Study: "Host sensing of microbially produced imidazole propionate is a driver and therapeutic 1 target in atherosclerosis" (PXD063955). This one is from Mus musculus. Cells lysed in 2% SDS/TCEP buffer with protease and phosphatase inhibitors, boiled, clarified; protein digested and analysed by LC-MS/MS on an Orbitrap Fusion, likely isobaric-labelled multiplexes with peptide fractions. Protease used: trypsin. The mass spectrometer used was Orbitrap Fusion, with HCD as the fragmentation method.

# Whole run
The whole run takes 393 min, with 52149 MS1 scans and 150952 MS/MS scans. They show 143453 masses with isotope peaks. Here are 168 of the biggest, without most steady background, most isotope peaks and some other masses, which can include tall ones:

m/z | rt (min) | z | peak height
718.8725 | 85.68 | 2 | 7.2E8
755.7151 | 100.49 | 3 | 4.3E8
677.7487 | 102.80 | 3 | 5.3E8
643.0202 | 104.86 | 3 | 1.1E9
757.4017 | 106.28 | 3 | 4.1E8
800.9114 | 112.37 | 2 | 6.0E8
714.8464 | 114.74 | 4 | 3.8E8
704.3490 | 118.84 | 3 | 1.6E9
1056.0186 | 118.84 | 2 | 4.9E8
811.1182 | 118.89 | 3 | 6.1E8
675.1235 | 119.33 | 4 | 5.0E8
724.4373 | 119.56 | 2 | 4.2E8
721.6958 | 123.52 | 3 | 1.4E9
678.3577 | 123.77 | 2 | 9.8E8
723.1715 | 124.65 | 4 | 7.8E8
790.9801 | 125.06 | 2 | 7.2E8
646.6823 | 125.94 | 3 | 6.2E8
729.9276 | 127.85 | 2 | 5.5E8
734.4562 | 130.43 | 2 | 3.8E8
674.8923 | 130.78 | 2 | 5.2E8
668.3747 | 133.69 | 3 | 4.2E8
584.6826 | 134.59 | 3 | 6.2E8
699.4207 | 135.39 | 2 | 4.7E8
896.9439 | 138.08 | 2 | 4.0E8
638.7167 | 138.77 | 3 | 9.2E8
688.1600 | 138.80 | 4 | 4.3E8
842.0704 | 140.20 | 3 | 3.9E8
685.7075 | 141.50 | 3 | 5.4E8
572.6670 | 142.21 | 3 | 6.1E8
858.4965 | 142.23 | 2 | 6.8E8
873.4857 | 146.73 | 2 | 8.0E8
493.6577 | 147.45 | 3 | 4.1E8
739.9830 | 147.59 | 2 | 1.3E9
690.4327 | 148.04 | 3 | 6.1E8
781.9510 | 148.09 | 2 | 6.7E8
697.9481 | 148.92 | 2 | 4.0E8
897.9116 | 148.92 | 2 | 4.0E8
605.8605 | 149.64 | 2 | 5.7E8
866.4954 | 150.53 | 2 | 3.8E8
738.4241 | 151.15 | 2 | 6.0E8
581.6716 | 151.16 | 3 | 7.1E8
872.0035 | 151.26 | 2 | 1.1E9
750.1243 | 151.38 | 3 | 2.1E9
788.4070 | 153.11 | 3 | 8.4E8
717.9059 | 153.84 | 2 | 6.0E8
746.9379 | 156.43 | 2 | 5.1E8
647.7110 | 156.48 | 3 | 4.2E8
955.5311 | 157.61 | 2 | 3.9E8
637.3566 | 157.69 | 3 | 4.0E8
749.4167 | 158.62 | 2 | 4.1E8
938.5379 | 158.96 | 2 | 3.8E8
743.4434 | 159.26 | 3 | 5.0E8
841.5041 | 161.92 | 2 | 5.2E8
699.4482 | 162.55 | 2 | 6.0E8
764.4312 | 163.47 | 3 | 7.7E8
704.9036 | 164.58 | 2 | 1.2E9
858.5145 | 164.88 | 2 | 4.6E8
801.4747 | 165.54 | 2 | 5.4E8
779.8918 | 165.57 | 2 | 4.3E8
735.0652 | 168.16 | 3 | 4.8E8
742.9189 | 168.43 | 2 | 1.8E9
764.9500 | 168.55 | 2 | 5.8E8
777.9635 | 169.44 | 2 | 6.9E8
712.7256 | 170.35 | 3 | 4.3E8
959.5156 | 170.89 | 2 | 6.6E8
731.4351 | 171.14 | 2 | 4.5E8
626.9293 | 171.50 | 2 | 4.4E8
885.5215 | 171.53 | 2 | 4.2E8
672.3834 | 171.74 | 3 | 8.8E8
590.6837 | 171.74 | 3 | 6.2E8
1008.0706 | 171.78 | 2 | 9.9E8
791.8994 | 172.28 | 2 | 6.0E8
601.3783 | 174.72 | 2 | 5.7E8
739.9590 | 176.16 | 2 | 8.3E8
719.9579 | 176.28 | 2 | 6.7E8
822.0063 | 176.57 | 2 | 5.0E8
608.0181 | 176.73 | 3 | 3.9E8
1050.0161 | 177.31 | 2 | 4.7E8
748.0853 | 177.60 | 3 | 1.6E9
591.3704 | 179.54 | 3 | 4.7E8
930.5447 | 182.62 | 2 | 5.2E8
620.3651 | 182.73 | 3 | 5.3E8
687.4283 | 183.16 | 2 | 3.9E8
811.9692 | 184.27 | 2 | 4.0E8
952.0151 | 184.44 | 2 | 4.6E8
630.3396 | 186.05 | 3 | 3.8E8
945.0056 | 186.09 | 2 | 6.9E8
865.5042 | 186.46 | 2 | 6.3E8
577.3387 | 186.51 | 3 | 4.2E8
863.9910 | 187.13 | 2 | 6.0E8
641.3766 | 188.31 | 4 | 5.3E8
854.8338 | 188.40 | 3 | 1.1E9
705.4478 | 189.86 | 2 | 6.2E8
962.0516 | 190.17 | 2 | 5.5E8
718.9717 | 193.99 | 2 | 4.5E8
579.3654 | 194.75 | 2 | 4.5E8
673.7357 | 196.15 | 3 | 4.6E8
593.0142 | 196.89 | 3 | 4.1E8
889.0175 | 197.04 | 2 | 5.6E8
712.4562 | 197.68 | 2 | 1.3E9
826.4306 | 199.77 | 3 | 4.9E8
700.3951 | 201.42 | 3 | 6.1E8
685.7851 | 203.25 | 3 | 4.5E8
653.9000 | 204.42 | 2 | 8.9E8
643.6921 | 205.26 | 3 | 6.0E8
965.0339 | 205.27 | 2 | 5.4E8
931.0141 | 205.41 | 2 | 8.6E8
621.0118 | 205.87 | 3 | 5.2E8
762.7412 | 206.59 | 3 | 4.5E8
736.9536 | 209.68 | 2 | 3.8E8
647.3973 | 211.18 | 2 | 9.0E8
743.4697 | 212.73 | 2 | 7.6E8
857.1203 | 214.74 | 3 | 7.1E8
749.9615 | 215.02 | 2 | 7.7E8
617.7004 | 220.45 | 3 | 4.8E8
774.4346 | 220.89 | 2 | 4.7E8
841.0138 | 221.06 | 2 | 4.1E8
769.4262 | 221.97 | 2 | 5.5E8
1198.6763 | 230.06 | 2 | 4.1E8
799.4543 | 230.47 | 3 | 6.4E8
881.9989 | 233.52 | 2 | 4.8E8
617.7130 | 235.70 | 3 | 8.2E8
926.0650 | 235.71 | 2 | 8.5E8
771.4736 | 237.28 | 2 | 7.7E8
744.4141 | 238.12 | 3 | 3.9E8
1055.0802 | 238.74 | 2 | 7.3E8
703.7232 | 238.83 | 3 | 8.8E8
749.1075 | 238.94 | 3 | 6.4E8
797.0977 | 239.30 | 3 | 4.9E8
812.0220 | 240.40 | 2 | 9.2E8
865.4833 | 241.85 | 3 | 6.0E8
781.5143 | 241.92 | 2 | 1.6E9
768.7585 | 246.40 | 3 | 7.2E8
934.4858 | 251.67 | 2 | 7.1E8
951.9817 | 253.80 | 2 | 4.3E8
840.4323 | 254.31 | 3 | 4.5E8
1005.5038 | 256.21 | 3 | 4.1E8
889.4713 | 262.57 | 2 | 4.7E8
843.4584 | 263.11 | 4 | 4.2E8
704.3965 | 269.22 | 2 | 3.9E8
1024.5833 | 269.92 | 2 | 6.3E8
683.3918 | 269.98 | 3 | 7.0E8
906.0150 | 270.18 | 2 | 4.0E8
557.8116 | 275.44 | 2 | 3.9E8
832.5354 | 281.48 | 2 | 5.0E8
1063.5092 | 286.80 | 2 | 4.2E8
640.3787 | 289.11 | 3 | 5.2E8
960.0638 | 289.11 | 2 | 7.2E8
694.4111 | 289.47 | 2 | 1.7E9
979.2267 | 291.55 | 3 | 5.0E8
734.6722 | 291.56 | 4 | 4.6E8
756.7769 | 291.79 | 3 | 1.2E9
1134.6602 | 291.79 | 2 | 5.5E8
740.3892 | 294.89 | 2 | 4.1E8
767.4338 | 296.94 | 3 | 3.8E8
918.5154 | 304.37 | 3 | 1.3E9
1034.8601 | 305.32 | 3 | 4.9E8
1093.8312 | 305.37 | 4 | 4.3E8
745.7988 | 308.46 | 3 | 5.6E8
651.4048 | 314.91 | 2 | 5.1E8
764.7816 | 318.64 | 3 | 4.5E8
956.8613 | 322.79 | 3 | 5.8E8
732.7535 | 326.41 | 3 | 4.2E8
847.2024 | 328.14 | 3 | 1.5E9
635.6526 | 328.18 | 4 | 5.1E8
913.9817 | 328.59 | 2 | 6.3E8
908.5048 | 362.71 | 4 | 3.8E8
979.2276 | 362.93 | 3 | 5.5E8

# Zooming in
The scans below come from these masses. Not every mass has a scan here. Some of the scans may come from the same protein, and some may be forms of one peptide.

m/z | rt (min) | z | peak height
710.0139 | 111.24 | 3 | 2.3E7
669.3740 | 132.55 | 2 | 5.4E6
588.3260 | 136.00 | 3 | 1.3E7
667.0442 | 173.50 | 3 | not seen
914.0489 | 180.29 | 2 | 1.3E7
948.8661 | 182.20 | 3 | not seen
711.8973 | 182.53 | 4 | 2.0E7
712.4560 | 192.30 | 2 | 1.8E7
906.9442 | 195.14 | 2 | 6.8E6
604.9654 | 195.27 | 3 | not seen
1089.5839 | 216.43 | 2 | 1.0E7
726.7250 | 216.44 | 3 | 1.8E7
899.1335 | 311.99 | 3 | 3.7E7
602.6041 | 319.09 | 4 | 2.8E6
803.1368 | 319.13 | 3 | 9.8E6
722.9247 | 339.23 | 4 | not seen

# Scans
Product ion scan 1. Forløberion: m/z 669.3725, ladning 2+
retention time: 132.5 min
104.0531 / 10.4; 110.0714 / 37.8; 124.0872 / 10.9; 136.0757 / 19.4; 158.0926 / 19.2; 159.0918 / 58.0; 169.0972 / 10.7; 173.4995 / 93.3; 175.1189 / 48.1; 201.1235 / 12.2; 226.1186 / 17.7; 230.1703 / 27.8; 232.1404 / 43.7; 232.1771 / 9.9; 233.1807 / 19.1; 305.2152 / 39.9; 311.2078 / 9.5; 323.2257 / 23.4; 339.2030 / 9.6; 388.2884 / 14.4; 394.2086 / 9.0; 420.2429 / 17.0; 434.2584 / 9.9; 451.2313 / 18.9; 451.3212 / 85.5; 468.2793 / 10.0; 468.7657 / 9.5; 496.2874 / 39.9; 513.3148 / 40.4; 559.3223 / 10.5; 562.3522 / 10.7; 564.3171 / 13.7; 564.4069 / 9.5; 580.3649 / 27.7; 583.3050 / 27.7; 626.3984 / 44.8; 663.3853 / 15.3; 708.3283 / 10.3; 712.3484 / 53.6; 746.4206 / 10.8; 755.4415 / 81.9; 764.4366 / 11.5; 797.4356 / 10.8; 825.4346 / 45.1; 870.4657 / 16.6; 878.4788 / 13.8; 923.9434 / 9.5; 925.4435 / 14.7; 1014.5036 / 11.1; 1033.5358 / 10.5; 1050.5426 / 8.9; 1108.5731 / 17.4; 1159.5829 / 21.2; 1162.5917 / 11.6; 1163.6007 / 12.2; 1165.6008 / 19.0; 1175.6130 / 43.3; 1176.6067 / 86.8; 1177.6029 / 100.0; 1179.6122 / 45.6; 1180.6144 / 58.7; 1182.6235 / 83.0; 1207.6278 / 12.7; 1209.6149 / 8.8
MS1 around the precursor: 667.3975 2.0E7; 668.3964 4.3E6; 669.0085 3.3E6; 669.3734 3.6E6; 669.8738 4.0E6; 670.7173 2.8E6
Best match: (tmtpro)-YDEIPAGLR
Certainty: 0.99
Other candidates: n/a
Fragment assignments:
mz,ion
175.12,y1
513.31,y5
626.40,y6
755.44,y7
870.47,y8
468.28,b1
583.31,b2
712.35,b3
825.43,b4
1050.54,b7
158.09,y1-NH3
496.29,y5-NH3
797.44,a4
226.12,internal-PAG
339.20,internal-IPAG
136.08,Y immonium
305.22,whole tag

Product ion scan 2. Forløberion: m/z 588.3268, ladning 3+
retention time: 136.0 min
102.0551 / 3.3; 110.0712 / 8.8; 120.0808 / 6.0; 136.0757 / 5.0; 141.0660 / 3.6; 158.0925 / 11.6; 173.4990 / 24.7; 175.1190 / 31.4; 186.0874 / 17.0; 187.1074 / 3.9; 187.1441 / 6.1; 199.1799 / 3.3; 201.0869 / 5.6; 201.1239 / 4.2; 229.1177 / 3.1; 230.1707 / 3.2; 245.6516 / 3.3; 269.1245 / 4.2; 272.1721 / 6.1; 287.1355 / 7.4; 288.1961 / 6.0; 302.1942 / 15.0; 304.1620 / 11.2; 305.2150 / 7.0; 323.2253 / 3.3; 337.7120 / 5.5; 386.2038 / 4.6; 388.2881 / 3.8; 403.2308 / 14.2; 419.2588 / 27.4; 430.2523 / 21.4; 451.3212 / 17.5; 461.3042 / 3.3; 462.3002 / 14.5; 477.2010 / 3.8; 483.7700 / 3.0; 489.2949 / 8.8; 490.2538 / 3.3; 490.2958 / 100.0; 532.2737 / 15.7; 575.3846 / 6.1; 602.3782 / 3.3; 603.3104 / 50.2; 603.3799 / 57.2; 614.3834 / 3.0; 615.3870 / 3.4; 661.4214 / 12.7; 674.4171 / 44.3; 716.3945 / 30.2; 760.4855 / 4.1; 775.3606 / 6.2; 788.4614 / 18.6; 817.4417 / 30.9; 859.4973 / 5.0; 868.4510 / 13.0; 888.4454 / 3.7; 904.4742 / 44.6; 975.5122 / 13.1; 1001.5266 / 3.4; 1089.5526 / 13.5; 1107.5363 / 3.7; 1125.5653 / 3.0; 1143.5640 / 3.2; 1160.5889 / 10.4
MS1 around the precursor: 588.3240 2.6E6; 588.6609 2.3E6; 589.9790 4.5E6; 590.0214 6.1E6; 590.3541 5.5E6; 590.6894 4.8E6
Best match: (tmtpro)-NAIANASTLAEVER
Certainty: 0.99
Other candidates: n/a
Fragment assignments:
mz,ion
175.12,y1
304.16,y2
403.23,y3
532.27,y4
603.31,y5
716.39,y6
817.44,y7
904.47,y8
975.51,y9
1089.55,y10
1160.59,y11
419.26,b1
490.30,b2
603.38,b3
674.42,b4
788.46,b5
859.50,b6
158.09,y1-NH3
287.14,y2-NH3
386.20,y3-NH3
1143.56,y11-NH3
462.30,a2
575.38,a3
186.09,internal-AN
201.09,internal-AE
201.12,internal-EV-CO
229.12,internal-EV
102.06,E immonium
305.22,whole tag

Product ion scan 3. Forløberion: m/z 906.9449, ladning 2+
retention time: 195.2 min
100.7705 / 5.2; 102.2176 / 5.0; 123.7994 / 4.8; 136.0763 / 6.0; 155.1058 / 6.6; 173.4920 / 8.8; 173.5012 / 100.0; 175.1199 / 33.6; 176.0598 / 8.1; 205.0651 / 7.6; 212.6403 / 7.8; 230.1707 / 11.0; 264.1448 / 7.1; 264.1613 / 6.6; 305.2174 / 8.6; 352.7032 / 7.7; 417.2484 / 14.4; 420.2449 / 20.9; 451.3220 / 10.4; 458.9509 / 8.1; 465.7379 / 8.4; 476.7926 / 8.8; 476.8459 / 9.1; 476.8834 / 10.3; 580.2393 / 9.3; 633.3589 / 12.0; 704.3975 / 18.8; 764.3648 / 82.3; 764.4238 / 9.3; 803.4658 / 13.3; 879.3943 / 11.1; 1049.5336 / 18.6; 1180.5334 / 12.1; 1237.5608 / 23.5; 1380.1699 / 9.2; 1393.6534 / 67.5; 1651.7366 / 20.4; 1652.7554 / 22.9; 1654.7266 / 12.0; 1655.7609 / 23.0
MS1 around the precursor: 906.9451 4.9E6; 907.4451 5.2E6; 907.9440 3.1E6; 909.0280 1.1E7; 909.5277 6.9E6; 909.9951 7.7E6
Best match: (tmtpro)-DGVGAVMDSMELER
Certainty: 0.99
Other candidates: n/a
Fragment assignments:
mz,ion
175.12,y1
417.25,y3
764.36,y6
879.39,y7
1180.53,y10
1237.56,y11
1393.65,y13
420.24,b1
633.36,b4
704.40,b5
803.47,b6
1049.53,b8
305.22,whole tag

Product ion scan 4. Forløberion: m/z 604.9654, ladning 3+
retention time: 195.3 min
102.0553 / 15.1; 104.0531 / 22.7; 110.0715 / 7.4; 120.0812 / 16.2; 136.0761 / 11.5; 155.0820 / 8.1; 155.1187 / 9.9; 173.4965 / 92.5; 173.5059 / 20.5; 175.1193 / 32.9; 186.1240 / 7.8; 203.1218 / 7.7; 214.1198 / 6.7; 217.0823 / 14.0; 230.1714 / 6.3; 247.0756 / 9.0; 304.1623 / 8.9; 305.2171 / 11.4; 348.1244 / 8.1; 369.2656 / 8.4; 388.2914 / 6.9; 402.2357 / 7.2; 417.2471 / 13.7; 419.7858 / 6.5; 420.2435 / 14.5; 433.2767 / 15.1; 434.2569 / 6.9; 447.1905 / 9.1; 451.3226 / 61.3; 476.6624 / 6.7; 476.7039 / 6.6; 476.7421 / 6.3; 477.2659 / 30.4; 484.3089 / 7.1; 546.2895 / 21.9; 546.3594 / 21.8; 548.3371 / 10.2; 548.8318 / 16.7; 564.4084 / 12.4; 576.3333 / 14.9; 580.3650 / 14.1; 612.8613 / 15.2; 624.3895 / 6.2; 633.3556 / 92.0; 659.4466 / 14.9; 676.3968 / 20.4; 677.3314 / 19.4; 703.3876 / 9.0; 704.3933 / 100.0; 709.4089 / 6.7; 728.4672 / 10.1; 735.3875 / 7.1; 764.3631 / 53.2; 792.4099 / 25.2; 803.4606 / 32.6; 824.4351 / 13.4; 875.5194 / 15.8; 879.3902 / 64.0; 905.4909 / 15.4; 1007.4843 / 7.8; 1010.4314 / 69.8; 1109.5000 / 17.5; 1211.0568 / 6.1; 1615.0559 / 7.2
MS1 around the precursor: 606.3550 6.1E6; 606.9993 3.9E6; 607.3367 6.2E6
Same neutral mass as scan 3, at another charge and at about the same time. Shared peaks include scan 3's b1, b4, b5, b6, y1, y3, y6 and y7.
Best match: (tmtpro)-DGVGAVMDSMELER
Certainty: 0.99
Other candidates: n/a
Fragment assignments:
mz,ion
175.12,y1
304.16,y2
417.25,y3
546.29,y4
677.33,y5
764.36,y6
879.39,y7
1010.43,y8
1109.50,y9
420.24,b1
477.27,b2
576.33,b3
633.36,b4
704.39,b5
803.46,b6
548.34,a3
676.40,a5
214.12,internal-GVG
247.08,internal-MD
348.12,internal-SME
102.06,E immonium
104.05,M immonium
305.22,whole tag

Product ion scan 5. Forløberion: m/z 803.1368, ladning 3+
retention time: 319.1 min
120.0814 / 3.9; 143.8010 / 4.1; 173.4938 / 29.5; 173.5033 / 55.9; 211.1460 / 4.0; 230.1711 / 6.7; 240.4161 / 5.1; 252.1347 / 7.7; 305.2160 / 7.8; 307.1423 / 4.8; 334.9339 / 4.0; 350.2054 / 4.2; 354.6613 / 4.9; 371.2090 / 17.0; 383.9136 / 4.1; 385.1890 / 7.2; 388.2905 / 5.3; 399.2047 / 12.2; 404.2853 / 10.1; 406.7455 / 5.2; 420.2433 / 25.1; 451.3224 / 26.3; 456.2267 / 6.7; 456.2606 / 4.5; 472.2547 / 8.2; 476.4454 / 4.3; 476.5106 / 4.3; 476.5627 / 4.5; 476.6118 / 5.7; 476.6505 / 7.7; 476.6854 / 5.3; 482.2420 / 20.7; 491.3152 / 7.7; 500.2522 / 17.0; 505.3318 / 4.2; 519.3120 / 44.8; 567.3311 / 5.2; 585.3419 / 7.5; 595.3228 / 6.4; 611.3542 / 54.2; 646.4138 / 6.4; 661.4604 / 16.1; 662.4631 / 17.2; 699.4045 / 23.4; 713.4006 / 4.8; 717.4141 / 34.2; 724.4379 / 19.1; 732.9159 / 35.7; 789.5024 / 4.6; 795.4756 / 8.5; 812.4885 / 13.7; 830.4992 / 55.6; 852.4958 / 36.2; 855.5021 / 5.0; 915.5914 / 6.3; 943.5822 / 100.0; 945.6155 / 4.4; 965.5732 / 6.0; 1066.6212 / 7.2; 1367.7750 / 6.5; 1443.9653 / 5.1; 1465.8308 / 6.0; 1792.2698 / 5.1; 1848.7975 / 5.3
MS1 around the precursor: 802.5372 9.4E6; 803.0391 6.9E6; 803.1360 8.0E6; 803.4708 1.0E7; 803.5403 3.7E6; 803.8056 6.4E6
Best match: (tmtpro)-DVPTILPPGFTIGAIC(cam)K(tmtpro)
Certainty: 0.99
Other candidates: n/a
Fragment assignments:
mz,ion
451.32,y1
611.35,y2
724.44,y3
795.48,y4
852.50,y5
965.57,y6
1066.62,y7
1367.78,y10
732.92,y11(2+)
420.24,b1
519.31,b2
717.41,b4
830.50,b5
943.58,b6
699.40,b4-H2O
812.49,b5-H2O
491.32,a2
915.59,a6
211.15,internal-LP
252.13,internal-PPG
399.20,internal-PPGF
500.25,internal-PPGFT
120.08,F immonium
305.22,whole tag

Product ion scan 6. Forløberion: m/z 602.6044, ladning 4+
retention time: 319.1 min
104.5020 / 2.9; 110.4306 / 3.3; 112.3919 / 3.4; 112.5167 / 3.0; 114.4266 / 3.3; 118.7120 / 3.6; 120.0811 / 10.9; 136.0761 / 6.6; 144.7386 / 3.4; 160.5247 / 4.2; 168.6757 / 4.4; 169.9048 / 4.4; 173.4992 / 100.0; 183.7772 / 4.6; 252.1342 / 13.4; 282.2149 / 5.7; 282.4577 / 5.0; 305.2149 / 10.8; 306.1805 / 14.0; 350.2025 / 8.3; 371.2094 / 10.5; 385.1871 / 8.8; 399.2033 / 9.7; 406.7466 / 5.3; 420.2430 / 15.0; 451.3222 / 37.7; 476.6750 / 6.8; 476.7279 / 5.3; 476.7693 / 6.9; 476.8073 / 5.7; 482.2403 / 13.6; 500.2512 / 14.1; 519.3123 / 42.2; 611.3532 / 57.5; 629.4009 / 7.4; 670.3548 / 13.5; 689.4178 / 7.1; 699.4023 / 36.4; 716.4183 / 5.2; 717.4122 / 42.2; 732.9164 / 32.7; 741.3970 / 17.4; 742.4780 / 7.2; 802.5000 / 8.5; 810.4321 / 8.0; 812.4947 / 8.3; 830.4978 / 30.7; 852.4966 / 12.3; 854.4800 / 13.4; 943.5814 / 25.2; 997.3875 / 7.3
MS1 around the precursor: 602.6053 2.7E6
The same neutral mass as scan 5, at another charge and at about the same time. Shared peaks include that scan's b2, b4, b5, b6, y1, y2, y5 and y11(2+).
Best match: (tmtpro)-DVPTILPPGFTIGAIC(cam)K(tmtpro)
Certainty: 0.99
Other candidates: n/a
Fragment assignments:
mz,ion
451.32,y1
611.35,y2
306.18,y2(2+)
852.50,y5
732.92,y11(2+)
420.24,b1
519.31,b2
717.41,b4
830.50,b5
943.58,b6
699.40,b4-H2O
812.49,b5-H2O
689.42,a4
802.50,a5
252.13,internal-PPG
399.20,internal-PPGF
500.25,internal-PPGFT
120.08,F immonium
305.21,whole tag

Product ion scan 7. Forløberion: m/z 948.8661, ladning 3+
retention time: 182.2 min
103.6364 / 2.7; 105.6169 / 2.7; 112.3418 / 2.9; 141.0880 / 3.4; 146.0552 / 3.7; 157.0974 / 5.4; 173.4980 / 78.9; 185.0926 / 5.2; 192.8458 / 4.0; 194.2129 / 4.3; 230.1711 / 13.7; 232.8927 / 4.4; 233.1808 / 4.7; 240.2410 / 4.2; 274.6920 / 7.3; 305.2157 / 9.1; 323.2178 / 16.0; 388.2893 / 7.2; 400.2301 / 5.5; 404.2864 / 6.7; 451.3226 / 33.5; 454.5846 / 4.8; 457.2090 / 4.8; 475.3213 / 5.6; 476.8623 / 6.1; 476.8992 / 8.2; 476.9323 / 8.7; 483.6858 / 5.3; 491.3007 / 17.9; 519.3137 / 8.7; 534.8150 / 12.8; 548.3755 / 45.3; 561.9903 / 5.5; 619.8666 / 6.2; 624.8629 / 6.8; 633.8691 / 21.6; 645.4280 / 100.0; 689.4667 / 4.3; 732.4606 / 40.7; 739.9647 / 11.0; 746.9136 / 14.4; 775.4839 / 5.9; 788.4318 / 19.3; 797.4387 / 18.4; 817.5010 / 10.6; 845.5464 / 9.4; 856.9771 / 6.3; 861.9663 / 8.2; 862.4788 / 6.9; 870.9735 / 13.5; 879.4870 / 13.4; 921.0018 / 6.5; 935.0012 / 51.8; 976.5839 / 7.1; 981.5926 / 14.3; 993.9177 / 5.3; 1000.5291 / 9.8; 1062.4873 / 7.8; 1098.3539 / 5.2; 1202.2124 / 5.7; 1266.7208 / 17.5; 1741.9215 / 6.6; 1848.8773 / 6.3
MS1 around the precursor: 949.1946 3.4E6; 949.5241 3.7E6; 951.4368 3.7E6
Best match: (tmtpro)-EK(tmtpro)DSPTPETFQMLSPPK(tmtpro)
Certainty: 0.90
Other candidates: n/a
Fragment assignments:
mz,ion
451.32,y1
548.38,y2
274.69,y2(2+)
645.43,y3
323.22,y3(2+)
732.46,y4
845.55,y5
976.58,y6
981.59,b3
491.30,b3(2+)
534.82,b4(2+)
1266.72,b6
633.87,b6(2+)
746.91,b8(2+)
797.44,b9(2+)
870.97,b10(2+)
935.00,b11(2+)
1000.53,b12(2+)
624.86,b6-H2O(2+)
788.43,b9-H2O(2+)
861.97,b10-H2O(2+)
157.10,internal-SP-CO
185.09,internal-SP
305.22,whole tag

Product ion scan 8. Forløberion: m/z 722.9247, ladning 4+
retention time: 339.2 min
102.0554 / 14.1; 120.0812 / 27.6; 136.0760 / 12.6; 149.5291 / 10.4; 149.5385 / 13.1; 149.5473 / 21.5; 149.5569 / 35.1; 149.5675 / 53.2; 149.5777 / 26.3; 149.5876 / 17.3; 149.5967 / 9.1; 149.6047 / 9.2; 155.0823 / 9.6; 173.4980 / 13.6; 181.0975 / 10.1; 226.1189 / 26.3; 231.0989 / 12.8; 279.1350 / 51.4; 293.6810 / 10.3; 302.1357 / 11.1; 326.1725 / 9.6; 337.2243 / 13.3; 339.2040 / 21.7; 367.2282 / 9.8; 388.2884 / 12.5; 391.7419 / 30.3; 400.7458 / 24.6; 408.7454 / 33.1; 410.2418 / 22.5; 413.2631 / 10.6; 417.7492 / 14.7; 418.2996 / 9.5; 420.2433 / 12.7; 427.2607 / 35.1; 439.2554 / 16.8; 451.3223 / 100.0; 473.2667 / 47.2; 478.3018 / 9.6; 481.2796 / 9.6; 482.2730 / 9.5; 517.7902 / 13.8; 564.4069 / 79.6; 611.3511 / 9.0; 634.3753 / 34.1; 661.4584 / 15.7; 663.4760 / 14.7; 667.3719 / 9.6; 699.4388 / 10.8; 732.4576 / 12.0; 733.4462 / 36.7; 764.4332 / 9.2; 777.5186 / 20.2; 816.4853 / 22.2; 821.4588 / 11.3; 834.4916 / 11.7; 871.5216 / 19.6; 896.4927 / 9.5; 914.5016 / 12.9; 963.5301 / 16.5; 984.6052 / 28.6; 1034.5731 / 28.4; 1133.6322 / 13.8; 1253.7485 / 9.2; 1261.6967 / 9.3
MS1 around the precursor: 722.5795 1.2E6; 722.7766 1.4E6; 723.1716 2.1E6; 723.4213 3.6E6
Best match: (tmtpro)-NTLVTEAVQAPQLAAEAVNVIK(tmtpro) picked at isotope +1
Certainty: 0.30
Other candidates: (tmtpro)-MSVIVK(tmtpro)STTGEIYLFC(cam)K(tmtpro) (prob. 0.15)
Fragment assignments for the leading candidate:
mz,ion
451.32,y1
564.41,y2
663.48,y3
777.52,y4
732.46,b4
816.49,b5-NH3
102.06,E immonium

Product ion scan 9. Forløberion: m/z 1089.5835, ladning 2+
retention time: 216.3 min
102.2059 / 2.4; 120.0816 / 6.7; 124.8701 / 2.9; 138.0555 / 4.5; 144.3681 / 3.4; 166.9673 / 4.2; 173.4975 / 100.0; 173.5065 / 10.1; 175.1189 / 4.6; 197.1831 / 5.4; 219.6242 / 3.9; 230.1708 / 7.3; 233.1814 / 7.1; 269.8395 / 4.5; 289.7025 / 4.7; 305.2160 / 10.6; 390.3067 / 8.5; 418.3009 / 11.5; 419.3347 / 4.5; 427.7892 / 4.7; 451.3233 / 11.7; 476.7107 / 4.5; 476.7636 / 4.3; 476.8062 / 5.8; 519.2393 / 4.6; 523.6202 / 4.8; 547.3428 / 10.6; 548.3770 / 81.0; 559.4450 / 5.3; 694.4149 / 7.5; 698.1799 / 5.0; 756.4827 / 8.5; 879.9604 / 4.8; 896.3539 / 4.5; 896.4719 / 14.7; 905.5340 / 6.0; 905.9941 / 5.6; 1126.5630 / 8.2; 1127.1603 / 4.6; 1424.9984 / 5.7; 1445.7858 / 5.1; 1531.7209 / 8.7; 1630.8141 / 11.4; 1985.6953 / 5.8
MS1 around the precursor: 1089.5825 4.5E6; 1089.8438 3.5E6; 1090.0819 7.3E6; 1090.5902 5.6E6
Best match: (tmtpro)-LEFSDETFGSNVPK(tmtpro)
Certainty: 0.99
Other candidates: n/a
Fragment assignments:
mz,ion
451.32,y1
548.38,y2
905.53,y6
418.30,b1
547.34,b2
694.41,b3
896.47,b5
1126.56,b7
1531.72,b11
1630.81,b12
390.31,a1
120.08,F immonium
305.22,whole tag

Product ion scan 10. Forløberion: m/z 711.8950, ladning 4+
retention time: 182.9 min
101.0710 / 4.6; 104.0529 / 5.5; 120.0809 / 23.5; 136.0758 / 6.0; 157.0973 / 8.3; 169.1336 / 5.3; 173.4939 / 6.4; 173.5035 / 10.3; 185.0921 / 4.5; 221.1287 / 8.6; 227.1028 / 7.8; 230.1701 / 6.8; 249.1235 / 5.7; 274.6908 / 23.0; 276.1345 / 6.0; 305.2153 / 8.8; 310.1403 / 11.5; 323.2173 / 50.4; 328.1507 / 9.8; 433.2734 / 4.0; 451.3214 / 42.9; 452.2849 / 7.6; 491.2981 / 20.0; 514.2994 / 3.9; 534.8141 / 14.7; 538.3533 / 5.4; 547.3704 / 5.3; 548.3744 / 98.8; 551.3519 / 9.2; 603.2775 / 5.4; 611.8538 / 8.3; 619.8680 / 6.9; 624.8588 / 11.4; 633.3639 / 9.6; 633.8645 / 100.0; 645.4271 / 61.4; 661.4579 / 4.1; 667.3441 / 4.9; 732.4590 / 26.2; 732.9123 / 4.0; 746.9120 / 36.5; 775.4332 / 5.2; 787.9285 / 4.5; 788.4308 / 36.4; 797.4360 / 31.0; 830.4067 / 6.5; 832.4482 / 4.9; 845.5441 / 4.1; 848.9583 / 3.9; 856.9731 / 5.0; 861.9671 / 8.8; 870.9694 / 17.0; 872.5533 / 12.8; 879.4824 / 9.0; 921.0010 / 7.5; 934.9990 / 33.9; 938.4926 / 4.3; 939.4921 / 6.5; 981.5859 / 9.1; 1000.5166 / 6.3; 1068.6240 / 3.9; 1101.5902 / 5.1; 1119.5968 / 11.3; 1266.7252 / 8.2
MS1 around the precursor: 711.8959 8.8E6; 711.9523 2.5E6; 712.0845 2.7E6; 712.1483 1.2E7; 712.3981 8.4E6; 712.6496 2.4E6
The same neutral mass as scan 7, at another charge. The peaks in common include that scan's b12(2+), y1, y2, y2(2+), y3, y3(2+), y4 and y5.
Best match: (tmtpro)-EK(tmtpro)DSPTPETFQMLSPPK(tmtpro)
Certainty: 0.99
Other candidates: n/a
Fragment assignments:
mz,ion
451.32,y1
548.37,y2
274.69,y2(2+)
645.43,y3
323.22,y3(2+)
732.46,y4
845.54,y5
981.59,b3
491.30,b3(2+)
1068.62,b4
534.81,b4(2+)
1266.73,b6
633.86,b6(2+)
746.91,b8(2+)
797.44,b9(2+)
870.97,b10(2+)
935.00,b11(2+)
1000.52,b12(2+)
624.86,b6-H2O(2+)
788.43,b9-H2O(2+)
861.97,b10-H2O(2+)
157.10,internal-SP-CO
185.09,internal-SP
221.13,internal-TF-CO
227.10,internal-PE
249.12,internal-TF
276.13,internal-FQ
310.14,internal-TPE-H2O
328.15,internal-TPE
603.28,internal-PETFQ
101.07,Q immonium
104.05,M immonium
120.08,F immonium
305.22,whole tag

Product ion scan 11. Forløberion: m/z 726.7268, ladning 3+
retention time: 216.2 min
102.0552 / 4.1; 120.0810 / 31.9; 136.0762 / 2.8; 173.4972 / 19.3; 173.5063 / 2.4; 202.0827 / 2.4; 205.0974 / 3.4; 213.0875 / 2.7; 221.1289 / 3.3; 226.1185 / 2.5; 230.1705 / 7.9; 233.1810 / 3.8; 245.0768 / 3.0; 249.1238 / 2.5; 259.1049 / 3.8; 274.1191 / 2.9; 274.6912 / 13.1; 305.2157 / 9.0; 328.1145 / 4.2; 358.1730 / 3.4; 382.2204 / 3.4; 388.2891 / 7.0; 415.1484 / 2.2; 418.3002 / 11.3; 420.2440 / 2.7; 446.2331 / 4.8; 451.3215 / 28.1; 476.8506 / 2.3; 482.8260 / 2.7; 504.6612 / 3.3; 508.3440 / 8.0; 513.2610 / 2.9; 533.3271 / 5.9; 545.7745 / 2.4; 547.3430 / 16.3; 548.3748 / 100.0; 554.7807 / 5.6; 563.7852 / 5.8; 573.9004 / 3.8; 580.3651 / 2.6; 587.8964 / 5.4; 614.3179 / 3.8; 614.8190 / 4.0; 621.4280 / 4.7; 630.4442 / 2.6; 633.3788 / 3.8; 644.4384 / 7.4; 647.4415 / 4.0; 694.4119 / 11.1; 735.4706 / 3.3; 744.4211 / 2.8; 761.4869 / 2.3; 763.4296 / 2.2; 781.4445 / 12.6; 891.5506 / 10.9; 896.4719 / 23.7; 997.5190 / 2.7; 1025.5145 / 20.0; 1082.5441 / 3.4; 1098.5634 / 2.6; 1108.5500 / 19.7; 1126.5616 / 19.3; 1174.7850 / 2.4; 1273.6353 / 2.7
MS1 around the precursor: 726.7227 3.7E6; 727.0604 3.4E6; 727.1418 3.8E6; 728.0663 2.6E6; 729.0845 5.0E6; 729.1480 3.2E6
Same neutral mass as scan 9, in a different charge state and at about the same time. Recurring here: that scan's b1, b2, b3, b5, b7, y1 and y2.
Best match: (tmtpro)-LEFSDETFGSNVPK(tmtpro)
Certainty: 0.99
Other candidates: n/a
Fragment assignments:
mz,ion
451.32,y1
548.37,y2
274.69,y2(2+)
647.44,y3
761.49,y4
418.30,b1
547.34,b2
694.41,b3
781.44,b4
896.47,b5
1025.51,b6
1126.56,b7
1273.64,b8
763.43,b4-H2O
1108.55,b7-H2O
997.52,a6
1098.56,a7
202.08,internal-SN
205.10,internal-FG
221.13,internal-TF-CO
245.08,internal-DE
249.12,internal-TF
259.10,internal-GSN
358.17,internal-GSNV
102.06,E immonium
120.08,F immonium
305.22,whole tag

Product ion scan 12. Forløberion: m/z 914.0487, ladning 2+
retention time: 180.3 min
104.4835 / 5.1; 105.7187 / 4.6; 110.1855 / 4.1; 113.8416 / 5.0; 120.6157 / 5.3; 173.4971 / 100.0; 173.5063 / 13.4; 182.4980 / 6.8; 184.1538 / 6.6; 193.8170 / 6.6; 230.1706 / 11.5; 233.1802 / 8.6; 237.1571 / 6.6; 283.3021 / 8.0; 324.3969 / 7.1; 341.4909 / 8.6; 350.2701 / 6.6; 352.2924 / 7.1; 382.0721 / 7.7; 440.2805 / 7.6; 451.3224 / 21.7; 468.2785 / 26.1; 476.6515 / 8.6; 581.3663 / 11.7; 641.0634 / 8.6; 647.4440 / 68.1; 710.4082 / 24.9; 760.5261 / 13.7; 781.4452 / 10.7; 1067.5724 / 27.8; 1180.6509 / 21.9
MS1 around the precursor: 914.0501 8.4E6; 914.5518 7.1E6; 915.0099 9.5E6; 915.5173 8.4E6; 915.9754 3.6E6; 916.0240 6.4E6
Best match: (tmtpro)-YLEATGQLPVK(tmtpro)
Certainty: 0.99
Other candidates: n/a
Fragment assignments:
mz,ion
451.32,y1
647.44,y3
760.53,y4
468.28,b1
581.37,b2
710.41,b3
781.45,b4
1067.57,b7
1180.65,b8
440.28,a1

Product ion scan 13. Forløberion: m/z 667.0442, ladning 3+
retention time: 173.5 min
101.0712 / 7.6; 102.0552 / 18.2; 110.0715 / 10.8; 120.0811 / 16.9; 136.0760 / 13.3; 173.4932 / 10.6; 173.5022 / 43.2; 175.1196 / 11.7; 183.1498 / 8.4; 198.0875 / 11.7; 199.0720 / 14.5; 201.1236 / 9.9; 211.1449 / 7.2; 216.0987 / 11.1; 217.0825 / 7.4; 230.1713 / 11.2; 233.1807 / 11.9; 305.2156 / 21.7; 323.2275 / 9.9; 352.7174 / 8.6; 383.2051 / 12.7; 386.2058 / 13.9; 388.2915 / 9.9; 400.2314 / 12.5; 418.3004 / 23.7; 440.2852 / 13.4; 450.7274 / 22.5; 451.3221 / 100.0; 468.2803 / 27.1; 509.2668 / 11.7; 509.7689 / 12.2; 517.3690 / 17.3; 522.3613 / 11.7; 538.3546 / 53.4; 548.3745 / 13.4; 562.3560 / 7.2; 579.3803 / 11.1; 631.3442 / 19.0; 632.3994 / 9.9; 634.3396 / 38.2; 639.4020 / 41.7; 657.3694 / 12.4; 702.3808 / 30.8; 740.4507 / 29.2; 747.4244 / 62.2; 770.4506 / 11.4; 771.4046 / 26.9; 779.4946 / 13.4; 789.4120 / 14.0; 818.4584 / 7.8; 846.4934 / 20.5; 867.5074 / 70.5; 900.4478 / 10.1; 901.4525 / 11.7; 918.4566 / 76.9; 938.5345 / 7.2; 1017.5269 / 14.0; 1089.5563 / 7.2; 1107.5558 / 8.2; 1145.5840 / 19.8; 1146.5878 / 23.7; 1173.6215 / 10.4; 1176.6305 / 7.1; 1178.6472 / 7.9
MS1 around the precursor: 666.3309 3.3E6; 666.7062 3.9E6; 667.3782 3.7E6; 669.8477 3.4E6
Best match: (tmtpro)-AEELVNTAPLTGVPQR
Certainty: 0.99
Other candidates: n/a
Fragment assignments:
mz,ion
175.12,y1
400.23,y3
657.37,y6
770.45,y7
867.51,y8
634.34,b3
747.42,b4
846.49,b5
383.21,y3-NH3
386.21,internal-VNTA
468.28,internal-PLTGV
101.07,Q immonium
102.06,E immonium
305.22,whole tag

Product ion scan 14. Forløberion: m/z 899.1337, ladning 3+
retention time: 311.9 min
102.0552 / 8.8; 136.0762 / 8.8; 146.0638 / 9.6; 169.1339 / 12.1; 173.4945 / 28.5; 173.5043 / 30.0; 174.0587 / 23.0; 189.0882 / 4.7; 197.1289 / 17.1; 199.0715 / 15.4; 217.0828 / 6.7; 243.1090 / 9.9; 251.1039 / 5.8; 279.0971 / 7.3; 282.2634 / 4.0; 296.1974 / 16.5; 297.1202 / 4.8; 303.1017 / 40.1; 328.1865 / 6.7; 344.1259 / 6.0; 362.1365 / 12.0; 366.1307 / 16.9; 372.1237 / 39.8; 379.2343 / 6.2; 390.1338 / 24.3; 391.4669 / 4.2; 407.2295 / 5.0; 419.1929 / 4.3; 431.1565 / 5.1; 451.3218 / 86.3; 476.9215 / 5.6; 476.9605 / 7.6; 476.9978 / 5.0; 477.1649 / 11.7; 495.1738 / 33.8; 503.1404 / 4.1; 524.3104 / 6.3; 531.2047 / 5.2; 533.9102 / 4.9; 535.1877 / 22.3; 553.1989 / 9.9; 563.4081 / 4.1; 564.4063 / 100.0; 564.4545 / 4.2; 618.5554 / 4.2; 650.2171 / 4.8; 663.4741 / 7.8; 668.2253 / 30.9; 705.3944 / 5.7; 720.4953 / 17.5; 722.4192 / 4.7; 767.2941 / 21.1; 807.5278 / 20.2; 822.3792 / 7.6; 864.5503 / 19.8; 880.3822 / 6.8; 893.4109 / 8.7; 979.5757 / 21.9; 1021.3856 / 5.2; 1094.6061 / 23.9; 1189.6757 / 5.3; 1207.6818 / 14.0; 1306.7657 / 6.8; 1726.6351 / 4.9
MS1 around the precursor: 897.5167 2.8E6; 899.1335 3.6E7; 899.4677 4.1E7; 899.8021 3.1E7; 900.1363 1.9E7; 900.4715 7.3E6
Best match: unassigned

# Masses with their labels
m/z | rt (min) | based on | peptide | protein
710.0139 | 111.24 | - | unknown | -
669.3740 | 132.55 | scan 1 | (tmtpro)-YDEIPAGLR | Gfm1
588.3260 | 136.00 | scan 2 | (tmtpro)-NAIANASTLAEVER | Snrpa1
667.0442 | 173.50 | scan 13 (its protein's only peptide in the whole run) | (tmtpro)-AEELVNTAPLTGVPQR | Tmem132a (rests on one peptide)
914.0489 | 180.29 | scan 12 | (tmtpro)-YLEATGQLPVK(tmtpro) | Gfm1
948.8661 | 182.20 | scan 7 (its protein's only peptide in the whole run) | (tmtpro)-EK(tmtpro)DSPTPETFQMLSPPK(tmtpro) | Plod2 (rests on one peptide)
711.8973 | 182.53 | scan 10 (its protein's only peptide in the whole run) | (tmtpro)-EK(tmtpro)DSPTPETFQMLSPPK(tmtpro) | Plod2 (rests on one peptide)
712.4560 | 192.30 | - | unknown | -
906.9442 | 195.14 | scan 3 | (tmtpro)-DGVGAVMDSMELER | Gfm1
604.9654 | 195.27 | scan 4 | (tmtpro)-DGVGAVMDSMELER | Gfm1
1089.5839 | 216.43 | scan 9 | (tmtpro)-LEFSDETFGSNVPK(tmtpro) | Gfm1
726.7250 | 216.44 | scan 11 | (tmtpro)-LEFSDETFGSNVPK(tmtpro) | Gfm1
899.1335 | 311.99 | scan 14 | unknown | -
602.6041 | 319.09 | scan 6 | (tmtpro)-DVPTILPPGFTIGAIC(cam)K(tmtpro) | Hmbs
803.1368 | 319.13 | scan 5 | (tmtpro)-DVPTILPPGFTIGAIC(cam)K(tmtpro) | Hmbs
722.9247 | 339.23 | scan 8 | (tmtpro)-NTLVTEAVQAPQLAAEAVNVIK(tmtpro) picked at isotope +1 (only a guess) | Dkc1, if the peptide is right

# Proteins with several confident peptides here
- Scans 1, 3, 4, 9, 11 and 12: 4 peptides of Elongation factor G, mitochondrial (Gfm1, Q8K0D5). These scans cover residues 84-97, 236-244, 567-580 and 735-745 of its 751 residues.